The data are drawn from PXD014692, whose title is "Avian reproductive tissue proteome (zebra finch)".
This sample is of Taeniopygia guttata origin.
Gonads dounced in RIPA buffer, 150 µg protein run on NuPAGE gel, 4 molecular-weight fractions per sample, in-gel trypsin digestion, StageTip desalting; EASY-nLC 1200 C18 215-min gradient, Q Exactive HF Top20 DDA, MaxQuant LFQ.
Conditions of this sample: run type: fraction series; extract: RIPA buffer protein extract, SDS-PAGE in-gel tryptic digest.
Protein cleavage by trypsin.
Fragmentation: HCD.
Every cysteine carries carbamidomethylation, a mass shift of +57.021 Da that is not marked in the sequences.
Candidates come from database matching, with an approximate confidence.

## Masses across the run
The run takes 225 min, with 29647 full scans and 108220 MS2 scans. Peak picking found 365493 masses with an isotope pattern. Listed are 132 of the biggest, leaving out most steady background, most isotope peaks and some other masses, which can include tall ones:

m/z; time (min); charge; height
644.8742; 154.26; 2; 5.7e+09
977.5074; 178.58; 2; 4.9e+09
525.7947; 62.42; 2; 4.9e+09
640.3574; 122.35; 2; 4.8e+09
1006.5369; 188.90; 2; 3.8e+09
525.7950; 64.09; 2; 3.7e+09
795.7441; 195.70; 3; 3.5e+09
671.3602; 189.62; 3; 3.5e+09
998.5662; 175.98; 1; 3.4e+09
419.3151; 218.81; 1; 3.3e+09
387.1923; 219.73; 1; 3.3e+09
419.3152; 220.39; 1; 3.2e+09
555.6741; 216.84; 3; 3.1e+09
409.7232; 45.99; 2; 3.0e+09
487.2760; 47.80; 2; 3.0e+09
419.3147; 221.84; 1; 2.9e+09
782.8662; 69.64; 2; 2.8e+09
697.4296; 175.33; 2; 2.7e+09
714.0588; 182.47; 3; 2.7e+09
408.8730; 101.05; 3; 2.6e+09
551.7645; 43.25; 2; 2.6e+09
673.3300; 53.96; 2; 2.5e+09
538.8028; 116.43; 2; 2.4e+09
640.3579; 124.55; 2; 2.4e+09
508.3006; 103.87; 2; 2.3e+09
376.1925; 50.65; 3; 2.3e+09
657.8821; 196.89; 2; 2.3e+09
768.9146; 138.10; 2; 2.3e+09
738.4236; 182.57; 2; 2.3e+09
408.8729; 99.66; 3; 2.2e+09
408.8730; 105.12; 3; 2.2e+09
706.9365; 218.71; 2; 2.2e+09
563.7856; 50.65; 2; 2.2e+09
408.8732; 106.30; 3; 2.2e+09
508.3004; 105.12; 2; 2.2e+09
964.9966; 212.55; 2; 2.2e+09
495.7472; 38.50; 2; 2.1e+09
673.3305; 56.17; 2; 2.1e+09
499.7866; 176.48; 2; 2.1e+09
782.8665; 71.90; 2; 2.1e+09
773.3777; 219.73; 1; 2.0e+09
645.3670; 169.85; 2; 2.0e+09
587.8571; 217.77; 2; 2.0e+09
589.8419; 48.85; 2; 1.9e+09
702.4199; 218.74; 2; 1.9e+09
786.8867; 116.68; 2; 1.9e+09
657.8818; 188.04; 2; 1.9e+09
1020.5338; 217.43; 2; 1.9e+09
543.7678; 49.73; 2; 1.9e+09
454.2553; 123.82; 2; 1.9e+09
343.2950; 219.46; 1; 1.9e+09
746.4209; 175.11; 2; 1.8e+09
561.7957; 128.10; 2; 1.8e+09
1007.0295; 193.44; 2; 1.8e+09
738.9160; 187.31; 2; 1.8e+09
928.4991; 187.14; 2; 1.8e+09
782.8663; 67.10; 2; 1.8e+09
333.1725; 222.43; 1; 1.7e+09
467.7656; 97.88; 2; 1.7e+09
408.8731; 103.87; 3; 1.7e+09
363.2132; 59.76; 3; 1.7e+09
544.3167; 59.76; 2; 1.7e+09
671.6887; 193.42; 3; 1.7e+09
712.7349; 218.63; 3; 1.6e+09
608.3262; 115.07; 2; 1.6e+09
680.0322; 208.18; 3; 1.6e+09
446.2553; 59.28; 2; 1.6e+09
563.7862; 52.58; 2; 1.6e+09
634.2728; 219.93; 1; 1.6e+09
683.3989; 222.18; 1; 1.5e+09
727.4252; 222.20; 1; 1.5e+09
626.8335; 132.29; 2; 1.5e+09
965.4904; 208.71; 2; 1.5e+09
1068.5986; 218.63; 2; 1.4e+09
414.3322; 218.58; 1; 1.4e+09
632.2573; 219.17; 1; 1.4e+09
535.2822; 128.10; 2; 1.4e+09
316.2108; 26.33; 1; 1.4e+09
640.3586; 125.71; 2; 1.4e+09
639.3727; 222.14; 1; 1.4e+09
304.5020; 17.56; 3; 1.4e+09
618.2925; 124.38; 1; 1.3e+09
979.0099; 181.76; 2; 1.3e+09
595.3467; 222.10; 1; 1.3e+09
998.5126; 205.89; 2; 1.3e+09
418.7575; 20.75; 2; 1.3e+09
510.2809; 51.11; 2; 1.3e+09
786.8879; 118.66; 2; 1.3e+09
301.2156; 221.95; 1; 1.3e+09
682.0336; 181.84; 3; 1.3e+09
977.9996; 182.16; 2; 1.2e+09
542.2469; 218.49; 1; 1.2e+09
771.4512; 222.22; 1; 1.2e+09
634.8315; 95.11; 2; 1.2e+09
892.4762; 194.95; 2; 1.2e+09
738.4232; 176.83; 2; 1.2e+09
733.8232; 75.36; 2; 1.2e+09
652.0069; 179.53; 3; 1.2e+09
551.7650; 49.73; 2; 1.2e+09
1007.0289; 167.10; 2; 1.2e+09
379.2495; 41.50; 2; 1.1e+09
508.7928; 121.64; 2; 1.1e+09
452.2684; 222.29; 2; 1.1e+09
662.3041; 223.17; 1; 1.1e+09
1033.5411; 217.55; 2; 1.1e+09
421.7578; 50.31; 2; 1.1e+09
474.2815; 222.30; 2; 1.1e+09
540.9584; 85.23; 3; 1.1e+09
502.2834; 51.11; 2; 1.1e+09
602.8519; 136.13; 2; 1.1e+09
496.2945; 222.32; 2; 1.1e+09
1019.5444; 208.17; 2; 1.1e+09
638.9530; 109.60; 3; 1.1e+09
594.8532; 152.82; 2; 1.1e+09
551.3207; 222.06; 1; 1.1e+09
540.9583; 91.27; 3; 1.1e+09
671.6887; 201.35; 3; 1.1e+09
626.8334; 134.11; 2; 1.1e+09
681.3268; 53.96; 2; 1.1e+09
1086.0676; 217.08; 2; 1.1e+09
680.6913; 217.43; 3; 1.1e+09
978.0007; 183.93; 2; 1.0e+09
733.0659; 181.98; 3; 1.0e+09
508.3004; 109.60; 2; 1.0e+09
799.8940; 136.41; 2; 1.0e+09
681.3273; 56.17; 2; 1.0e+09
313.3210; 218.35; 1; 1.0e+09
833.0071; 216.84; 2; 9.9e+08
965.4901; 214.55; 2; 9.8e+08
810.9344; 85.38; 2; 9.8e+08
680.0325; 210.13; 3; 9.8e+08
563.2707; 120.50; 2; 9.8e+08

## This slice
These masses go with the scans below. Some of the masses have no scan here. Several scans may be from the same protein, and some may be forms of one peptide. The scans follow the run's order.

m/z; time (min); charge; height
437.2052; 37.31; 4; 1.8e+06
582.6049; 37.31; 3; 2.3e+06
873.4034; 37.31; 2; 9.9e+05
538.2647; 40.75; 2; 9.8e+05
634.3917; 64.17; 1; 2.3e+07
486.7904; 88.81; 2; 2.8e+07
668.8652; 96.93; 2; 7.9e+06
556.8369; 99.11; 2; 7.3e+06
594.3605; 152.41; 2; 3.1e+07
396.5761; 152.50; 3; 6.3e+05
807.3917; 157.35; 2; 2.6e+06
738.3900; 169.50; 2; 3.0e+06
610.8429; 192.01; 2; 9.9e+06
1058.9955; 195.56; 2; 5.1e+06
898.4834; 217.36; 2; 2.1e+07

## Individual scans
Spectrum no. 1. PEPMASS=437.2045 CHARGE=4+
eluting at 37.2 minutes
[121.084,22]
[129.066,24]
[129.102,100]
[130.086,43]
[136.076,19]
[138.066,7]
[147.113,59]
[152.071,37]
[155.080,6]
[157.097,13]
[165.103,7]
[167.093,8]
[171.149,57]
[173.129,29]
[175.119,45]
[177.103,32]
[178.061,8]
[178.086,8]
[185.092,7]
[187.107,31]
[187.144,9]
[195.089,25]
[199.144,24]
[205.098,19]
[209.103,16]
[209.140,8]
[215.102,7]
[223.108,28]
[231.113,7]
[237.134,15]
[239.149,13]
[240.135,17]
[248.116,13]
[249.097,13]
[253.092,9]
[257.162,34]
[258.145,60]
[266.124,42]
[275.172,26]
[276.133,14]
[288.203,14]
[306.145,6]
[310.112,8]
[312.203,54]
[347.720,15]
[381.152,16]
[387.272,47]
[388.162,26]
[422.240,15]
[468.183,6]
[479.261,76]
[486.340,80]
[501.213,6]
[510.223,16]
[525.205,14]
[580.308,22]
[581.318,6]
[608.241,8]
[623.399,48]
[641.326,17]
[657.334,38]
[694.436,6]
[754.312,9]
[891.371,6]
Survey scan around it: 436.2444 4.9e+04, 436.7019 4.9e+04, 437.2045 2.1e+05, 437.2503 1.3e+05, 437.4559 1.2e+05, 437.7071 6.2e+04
Annotation:
b_2: 129.066
y_1-H2O: 129.102
y_1-NH3: 130.086
y_1: 147.113
y_4++: 240.135
b_3-H2O: 248.116
y_2-H2O: 257.162
y_2-NH3: 258.145
b_3: 266.124
y_2: 275.172
int FTG: 306.145
int GHD: 310.112
b_4: 381.152
y_3: 422.240
b_5: 468.183
y_4: 479.261
b_10-H2O++: 501.213
b_10++: 510.223
b_6: 525.205
y_5: 580.308
b_7-H2O: 608.241
b_8: 754.312
b_9: 891.371
Call: AGHDSGTQHQFTGFQK (confidence 99%)
Protein: Putative upregulated during skeletal muscle growth 5 variant 1 (B5FZ09)

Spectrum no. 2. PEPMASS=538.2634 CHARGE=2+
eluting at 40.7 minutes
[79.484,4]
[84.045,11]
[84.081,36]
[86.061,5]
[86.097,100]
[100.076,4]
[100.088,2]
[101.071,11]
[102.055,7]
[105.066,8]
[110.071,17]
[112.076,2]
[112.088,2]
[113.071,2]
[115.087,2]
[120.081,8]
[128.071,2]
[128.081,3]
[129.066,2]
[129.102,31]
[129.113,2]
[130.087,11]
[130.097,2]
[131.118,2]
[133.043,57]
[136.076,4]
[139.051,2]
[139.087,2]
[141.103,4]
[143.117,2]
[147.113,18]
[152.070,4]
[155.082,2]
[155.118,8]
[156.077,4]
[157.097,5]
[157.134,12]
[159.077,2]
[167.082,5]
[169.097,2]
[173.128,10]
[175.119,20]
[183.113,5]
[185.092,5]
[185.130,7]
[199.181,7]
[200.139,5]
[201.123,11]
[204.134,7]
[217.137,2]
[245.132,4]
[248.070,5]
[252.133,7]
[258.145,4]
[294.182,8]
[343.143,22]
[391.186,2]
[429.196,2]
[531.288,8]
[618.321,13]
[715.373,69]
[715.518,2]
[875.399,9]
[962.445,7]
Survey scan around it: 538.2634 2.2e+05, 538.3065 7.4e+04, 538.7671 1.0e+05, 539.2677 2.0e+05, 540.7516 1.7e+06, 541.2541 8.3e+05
Annotation:
imm E-H2O: 84.045
imm L/I: 86.097
imm E: 102.055
imm R-NH3: 112.088
imm R: 129.113
imm C(cam): 133.043
int PS-CO: 157.097
int PS-H2O: 167.082
a_2: 173.128
y_1: 175.119
b_2-H2O: 183.113
int PS: 185.092
b_2: 201.123
int SC: 248.070
b_3-H2O: 343.143
y_8-H2O++: 429.196
y_5: 531.288
y_6: 618.321
y_7: 715.373
y_8: 875.399
y_9: 962.445
Call: LSCPSGGLER (confidence 99%)
Protein: Integrin subunit alpha 5 (A0A674HFH3)

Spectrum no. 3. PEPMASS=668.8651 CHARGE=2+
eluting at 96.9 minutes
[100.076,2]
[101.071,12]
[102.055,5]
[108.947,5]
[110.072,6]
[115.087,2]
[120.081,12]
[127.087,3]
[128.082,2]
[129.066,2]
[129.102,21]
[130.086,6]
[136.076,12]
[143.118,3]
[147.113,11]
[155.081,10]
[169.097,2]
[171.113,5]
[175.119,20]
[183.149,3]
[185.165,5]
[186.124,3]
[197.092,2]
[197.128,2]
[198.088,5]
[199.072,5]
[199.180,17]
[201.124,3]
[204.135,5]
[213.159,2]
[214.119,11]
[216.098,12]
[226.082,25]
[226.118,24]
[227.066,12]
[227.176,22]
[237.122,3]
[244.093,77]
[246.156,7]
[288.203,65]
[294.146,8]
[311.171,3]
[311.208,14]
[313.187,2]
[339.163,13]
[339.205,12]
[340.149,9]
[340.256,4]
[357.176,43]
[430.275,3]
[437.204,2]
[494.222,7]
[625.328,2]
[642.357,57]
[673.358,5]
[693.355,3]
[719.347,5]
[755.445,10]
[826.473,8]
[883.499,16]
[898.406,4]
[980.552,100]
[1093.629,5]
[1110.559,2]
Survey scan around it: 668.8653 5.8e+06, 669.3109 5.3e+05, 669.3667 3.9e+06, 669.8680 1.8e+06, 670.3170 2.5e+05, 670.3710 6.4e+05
Annotation:
a_1: 101.071
int PG-CO: 127.087
int GA: 129.066
int PG: 155.081
int PA: 169.097
y_1: 175.119
a_2: 216.098
b_2-H2O: 226.082
int PGA: 226.118
b_2-NH3: 227.066
b_2: 244.093
y_2: 288.203
b_3-H2O: 339.163
int LPGA: 339.205
b_3-NH3: 340.149
b_3: 357.176
b_4-NH3: 437.204
b_5-NH3: 494.222
y_6-NH3: 625.328
y_6: 642.357
y_7: 755.445
y_8: 826.473
y_9: 883.499
y_10: 980.552
y_11: 1093.629
Call: QDLPGALPAADIR (confidence 99%)
Protein: ADP-ribosylation factor-like protein 2 (A0A674H227)

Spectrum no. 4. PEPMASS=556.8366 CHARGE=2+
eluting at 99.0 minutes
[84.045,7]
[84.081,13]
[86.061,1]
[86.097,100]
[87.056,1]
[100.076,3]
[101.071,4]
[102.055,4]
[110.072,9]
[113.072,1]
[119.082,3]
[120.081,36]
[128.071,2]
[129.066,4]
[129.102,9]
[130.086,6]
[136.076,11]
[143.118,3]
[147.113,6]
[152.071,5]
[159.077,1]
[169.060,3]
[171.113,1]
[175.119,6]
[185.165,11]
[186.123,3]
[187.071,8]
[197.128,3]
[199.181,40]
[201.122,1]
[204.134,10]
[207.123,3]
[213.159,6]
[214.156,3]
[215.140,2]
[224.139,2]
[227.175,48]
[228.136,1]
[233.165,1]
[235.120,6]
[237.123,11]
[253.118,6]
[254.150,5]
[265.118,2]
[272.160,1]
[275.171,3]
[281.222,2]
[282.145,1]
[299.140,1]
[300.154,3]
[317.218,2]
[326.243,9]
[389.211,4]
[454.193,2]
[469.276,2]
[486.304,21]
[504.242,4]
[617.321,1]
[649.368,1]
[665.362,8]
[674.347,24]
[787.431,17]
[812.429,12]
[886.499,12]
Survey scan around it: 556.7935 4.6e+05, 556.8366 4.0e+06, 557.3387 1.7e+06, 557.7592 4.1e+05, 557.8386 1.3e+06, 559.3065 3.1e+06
Annotation:
imm K-NH3: 84.081
imm L/I: 86.097
imm N: 87.056
int AG-CO: 101.071
int AG: 129.066
y_1-H2O: 129.102
y_1-NH3: 130.086
int LG-CO: 143.118
y_1: 147.113
int LG: 171.113
int LV-CO: 185.165
y_2-H2O: 186.123
a_2: 199.181
y_2: 204.134
int LV: 213.159
b_2: 227.175
y_3: 275.171
b_3: 326.243
y_4: 389.211
y_5: 504.242
y_6: 617.321
y_7: 674.347
y_8: 787.431
y_9: 886.499
Call: LLVLGLDNAGK (confidence 99%)
Protein: ADP-ribosylation factor-like protein 2 (A0A674H227)

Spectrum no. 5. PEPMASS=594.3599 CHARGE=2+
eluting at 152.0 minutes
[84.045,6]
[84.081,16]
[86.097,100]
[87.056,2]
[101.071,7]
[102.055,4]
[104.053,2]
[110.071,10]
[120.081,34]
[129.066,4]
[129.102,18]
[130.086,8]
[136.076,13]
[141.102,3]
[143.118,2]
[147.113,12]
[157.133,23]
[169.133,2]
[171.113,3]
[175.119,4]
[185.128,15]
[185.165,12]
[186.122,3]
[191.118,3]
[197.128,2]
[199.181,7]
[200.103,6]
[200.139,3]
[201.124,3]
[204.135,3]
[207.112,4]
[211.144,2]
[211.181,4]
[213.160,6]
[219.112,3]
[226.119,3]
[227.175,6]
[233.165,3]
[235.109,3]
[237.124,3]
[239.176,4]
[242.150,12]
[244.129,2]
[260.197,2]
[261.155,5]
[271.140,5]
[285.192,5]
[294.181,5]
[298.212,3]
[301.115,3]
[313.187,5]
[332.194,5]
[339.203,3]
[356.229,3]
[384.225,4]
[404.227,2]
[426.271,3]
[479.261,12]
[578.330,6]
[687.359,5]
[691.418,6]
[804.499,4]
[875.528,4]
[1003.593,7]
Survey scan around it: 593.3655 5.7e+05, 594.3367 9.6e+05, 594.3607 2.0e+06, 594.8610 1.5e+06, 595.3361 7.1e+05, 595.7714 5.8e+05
Annotation:
imm K-NH3: 84.081
imm L/I: 86.097
imm N: 87.056
int AG-CO: 101.071
imm F: 120.081
int AG: 129.066
y_1-H2O: 129.102
y_1-NH3: 130.086
y_1: 147.113
a_2: 157.133
b_2: 185.128
int LV-CO: 185.165
int FA-CO: 191.118
int LL-CO: 199.181
int AGA: 200.103
int LV: 213.160
int FA: 219.112
int LL: 227.175
b_3: 242.150
y_2-NH3: 244.129
y_2: 261.155
int AGAA: 271.140
a_4: 285.192
int ALL: 298.212
b_4: 313.187
y_3: 332.194
a_5: 356.229
b_5: 384.225
y_4: 479.261
y_5: 578.330
y_6: 691.418
y_7: 804.499
y_8: 875.528
y_10: 1003.593
Call: LAGAALLVFANK (confidence 99%)
Protein: ADP-ribosylation factor-like protein 2 (A0A674H227)

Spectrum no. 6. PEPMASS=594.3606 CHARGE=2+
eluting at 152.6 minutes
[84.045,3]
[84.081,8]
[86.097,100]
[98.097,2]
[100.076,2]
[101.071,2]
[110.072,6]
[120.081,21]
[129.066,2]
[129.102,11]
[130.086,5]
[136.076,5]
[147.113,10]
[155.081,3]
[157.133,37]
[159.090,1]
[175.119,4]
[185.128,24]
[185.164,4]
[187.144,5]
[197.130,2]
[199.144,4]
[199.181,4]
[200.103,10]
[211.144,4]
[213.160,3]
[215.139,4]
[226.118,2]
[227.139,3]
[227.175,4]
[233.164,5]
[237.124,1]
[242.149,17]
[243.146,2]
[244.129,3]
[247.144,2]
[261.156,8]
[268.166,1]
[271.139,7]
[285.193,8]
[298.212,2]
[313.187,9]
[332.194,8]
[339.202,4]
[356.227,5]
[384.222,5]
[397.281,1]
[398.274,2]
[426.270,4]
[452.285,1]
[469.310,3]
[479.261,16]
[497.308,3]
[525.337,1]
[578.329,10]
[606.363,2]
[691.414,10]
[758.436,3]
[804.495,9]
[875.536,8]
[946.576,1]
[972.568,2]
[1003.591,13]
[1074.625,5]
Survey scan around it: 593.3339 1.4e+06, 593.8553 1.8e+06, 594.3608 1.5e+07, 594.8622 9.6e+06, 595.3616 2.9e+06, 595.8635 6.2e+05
Same precursor as scan 5. Recurring here: scan 5's y_2, y_3, y_4, y_5, y_6, y_7, y_8 and y_10.
Annotation:
imm K-NH3: 84.081
imm L/I: 86.097
int AG-CO: 101.071
imm F: 120.081
int AG: 129.066
y_1-H2O: 129.102
y_1-NH3: 130.086
y_1: 147.113
a_2: 157.133
b_2: 185.128
int LV-CO: 185.164
int LL-CO: 199.181
int AGA: 200.103
int LV: 213.160
int LL: 227.175
b_3: 242.149
y_2-H2O: 243.146
y_2-NH3: 244.129
int VF: 247.144
y_2: 261.156
int AGAA: 271.139
a_4: 285.193
int ALL: 298.212
b_4: 313.187
y_3: 332.194
a_5: 356.227
b_5: 384.222
int ALLV: 397.281
a_6: 469.310
y_4: 479.261
b_6: 497.308
y_5: 578.329
y_6: 691.414
y_7: 804.495
y_8: 875.536
y_9: 946.576
y_10: 1003.591
y_11: 1074.625
Call: LAGAALLVFANK (confidence 99%)
Protein: ADP-ribosylation factor-like protein 2 (A0A674H227)

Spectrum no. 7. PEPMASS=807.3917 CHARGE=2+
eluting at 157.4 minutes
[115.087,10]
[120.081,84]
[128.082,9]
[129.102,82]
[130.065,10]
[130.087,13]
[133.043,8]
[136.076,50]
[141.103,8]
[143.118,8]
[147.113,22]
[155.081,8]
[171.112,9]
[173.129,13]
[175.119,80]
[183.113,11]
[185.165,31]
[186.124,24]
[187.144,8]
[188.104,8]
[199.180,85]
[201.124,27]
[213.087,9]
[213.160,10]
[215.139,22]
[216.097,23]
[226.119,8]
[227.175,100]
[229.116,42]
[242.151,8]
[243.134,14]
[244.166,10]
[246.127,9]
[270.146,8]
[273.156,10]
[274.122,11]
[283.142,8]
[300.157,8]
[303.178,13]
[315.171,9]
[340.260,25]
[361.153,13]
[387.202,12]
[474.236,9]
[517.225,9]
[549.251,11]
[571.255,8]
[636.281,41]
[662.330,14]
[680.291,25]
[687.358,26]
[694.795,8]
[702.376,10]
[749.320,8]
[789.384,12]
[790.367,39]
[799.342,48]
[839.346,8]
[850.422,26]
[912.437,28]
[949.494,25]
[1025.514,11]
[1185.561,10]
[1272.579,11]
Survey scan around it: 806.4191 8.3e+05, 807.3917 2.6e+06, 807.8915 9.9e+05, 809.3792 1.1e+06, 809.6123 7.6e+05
Annotation:
imm C(cam): 133.043
imm Y: 136.076
a_2: 201.124
b_2: 229.116
int SGK: 273.156
int LSC: 361.153
int LSCL: 474.236
y_5: 549.251
b_5-H2O: 571.255
y_6: 636.281
y_7: 799.342
y_8: 912.437
y_9: 1025.514
y_10: 1185.561
y_11: 1272.579
Call: LDLSCLIYSGKEDT (confidence 99%)
Protein: Frataxin, mitochondrial (FXN, A0A674G807)

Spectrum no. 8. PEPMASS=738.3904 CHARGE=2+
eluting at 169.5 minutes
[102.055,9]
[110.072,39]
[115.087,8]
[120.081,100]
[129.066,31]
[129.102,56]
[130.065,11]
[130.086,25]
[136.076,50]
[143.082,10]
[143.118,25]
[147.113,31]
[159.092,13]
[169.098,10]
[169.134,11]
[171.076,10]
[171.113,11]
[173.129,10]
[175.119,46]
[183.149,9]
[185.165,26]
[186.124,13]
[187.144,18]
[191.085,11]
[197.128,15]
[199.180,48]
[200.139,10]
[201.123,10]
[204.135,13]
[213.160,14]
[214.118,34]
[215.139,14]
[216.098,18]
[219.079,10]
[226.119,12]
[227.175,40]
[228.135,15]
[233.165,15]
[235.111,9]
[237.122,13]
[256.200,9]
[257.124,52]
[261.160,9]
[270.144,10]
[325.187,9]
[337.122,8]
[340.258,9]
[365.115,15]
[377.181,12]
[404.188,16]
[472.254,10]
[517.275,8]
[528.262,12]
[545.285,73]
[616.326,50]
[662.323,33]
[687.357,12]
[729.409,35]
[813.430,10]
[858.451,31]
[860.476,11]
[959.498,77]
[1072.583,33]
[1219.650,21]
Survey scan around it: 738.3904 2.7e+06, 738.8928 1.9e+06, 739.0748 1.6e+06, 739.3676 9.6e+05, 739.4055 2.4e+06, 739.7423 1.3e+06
Annotation:
imm E: 102.055
imm F: 120.081
b_2: 129.066
int AP: 169.098
y_1: 175.119
int LT-CO: 187.144
int LT-H2O: 197.128
int LT: 215.139
int FL-CO: 233.165
b_3: 257.124
int FL: 261.160
b_5: 517.275
y_4-NH3: 528.262
y_4: 545.285
y_5: 616.326
y_6: 729.409
y_7: 858.451
y_8: 959.498
y_9: 1072.583
y_10: 1219.650
Call: GAQFLTELAPLCR (confidence 99%)
Protein: Protein Abitram (ABITRAM, H0ZE56)

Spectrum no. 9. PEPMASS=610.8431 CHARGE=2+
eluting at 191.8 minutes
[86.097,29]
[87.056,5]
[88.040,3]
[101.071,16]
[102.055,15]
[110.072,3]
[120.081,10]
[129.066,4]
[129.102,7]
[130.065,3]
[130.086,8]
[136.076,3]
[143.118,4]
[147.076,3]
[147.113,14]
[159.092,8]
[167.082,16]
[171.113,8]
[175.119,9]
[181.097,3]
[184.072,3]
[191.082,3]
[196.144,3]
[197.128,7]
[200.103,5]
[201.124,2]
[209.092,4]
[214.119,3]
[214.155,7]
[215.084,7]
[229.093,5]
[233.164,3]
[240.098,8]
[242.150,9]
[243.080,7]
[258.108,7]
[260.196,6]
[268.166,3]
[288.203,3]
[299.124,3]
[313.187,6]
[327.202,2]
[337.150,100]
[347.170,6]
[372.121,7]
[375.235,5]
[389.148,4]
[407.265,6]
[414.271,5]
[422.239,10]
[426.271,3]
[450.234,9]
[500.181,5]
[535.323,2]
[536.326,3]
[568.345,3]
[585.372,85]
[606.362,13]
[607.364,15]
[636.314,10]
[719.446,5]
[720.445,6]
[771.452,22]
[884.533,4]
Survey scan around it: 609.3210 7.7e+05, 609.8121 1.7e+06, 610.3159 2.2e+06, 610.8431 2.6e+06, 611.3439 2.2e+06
Annotation:
imm L/I: 86.097
imm Q: 101.071
imm W: 159.092
y_1: 175.119
a_2: 181.097
b_2-H2O: 191.082
int LS: 201.124
b_2: 209.092
int QL-CO: 214.155
int QL: 242.150
y_2: 288.203
b_3: 337.150
y_3: 375.235
a_4: 422.239
b_4: 450.234
y_5-NH3: 568.345
y_5: 585.372
b_5: 636.314
y_6: 771.452
y_7: 884.533
Call: [Gln->pyro-Glu]-QPQLWPLSLR (confidence 99%)
Protein: Integrin subunit alpha 5 (A0A674HFH3)

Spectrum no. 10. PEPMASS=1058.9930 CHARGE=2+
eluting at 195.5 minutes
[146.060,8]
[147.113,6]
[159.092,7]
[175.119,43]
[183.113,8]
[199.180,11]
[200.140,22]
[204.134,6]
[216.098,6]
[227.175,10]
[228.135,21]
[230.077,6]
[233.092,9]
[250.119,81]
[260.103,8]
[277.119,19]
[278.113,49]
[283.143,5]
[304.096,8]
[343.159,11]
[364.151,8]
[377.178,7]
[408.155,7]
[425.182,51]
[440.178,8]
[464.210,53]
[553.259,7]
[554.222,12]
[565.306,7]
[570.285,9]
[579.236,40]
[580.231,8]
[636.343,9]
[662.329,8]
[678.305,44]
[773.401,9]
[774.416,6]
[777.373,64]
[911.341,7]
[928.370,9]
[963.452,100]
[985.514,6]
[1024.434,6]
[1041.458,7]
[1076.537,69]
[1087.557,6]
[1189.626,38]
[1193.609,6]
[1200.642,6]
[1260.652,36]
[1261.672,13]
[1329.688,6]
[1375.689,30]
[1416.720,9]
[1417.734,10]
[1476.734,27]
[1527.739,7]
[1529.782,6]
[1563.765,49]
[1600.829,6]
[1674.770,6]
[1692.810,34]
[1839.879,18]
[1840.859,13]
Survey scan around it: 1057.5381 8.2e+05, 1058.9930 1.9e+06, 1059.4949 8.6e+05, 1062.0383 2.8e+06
Annotation:
imm W: 159.092
y_1: 175.119
int LL-CO: 199.180
int LL: 227.175
a_2: 250.119
b_2-H2O: 260.103
int FE: 277.119
b_2: 278.113
int FES: 364.151
y_3: 377.178
b_3-NH3: 408.155
b_3: 425.182
int YFE: 440.178
y_4: 464.210
b_4: 554.222
y_5: 579.236
y_6: 678.305
y_7: 777.373
b_8-NH3: 911.341
b_8: 928.370
y_8: 963.452
b_9-NH3: 1024.434
b_9: 1041.458
y_9: 1076.537
y_10: 1189.626
y_11: 1260.652
y_12: 1375.689
y_13: 1476.734
y_14: 1563.765
y_15: 1692.810
y_16: 1839.879
Call: NYFESTDALLWVVDSSDR (confidence 99%)
Protein: ADP-ribosylation factor-like protein 2 (A0A674H227)

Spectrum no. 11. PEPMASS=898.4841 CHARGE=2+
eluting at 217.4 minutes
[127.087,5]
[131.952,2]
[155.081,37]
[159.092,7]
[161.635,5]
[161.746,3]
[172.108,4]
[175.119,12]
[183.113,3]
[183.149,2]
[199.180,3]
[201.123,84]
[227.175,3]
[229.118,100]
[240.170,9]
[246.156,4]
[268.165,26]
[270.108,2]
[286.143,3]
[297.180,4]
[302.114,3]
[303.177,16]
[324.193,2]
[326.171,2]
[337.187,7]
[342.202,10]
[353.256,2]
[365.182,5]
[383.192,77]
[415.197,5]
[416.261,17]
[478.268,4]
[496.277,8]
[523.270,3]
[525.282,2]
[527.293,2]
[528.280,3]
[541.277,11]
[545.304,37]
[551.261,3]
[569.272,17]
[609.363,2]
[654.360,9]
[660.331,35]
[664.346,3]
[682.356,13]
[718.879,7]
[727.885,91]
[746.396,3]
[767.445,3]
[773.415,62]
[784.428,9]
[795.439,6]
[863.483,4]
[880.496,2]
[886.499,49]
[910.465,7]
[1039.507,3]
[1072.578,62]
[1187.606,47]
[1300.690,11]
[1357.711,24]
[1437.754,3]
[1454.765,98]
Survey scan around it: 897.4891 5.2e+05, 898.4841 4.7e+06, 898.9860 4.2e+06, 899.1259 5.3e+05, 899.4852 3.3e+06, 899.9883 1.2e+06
Annotation:
int PG-CO: 127.087
int PG: 155.081
imm W: 159.092
y_1: 175.119
int LL-CO: 199.180
a_2: 201.123
int LL: 227.175
b_2: 229.118
y_2: 246.156
int LPG: 268.165
int DW: 302.114
y_3: 303.177
b_3-H2O: 324.193
b_3: 342.202
int PGLD: 383.192
int LDW: 415.197
y_4: 416.261
b_5-H2O: 478.268
b_5: 496.277
y_5-H2O: 527.293
y_5-NH3: 528.280
y_5: 545.304
int PGLDW: 569.272
b_6: 609.363
y_6: 660.331
int PGLDWL: 682.356
y_13-H2O++: 718.879
y_13++: 727.885
y_7: 773.415
y_14++: 784.428
y_8: 886.499
b_8: 910.465
y_9: 1072.578
y_10: 1187.606
y_11: 1300.690
y_12: 1357.711
y_13: 1454.765
Call: DLLPGLDWLLDELGAR (confidence 99%)
Protein: ADP-ribosylation factor-like protein 2 (A0A674H227)

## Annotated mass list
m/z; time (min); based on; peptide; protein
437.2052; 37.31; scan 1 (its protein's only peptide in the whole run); AGHDSGTQHQFTGFQK; Putative upregulated during skeletal muscle growth 5 variant 1 (B5FZ09) (rests on one peptide)
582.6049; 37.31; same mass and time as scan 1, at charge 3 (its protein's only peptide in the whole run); AGHDSGTQHQFTGFQK; Putative upregulated during skeletal muscle growth 5 variant 1 (B5FZ09) (rests on one peptide)
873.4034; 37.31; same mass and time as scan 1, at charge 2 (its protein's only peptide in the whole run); AGHDSGTQHQFTGFQK; Putative upregulated during skeletal muscle growth 5 variant 1 (B5FZ09) (rests on one peptide)
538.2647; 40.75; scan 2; LSCPSGGLER; Integrin subunit alpha 5 (A0A674HFH3)
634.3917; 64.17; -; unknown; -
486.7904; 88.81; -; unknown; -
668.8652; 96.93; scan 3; QDLPGALPAADIR; ADP-ribosylation factor-like protein 2 (A0A674H227)
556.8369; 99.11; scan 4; LLVLGLDNAGK; ADP-ribosylation factor-like protein 2 (A0A674H227)
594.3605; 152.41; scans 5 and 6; LAGAALLVFANK; ADP-ribosylation factor-like protein 2 (A0A674H227)
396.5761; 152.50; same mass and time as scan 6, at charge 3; LAGAALLVFANK; ADP-ribosylation factor-like protein 2 (A0A674H227)
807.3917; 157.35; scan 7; LDLSCLIYSGKEDT; FXN
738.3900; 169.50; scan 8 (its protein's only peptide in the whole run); GAQFLTELAPLCR; ABITRAM (rests on one peptide)
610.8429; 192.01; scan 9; [Gln->pyro-Glu]-QPQLWPLSLR; Integrin subunit alpha 5 (A0A674HFH3)
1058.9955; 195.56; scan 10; NYFESTDALLWVVDSSDR; ADP-ribosylation factor-like protein 2 (A0A674H227)
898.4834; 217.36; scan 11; DLLPGLDWLLDELGAR; ADP-ribosylation factor-like protein 2 (A0A674H227)

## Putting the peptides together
- Scans 2 and 9: 2 peptides of Integrin subunit alpha 5 (A0A674HFH3). These scans cover residues 1029-1038 and 1057-1066 of its 1203 residues.
- Scans 3, 4, 5, 6, 10 and 11: 5 peptides of ADP-ribosylation factor-like protein 2 (A0A674H227). These scans cover residues 318-328, 378-395, 414-438 and 463-478 of its 483 residues.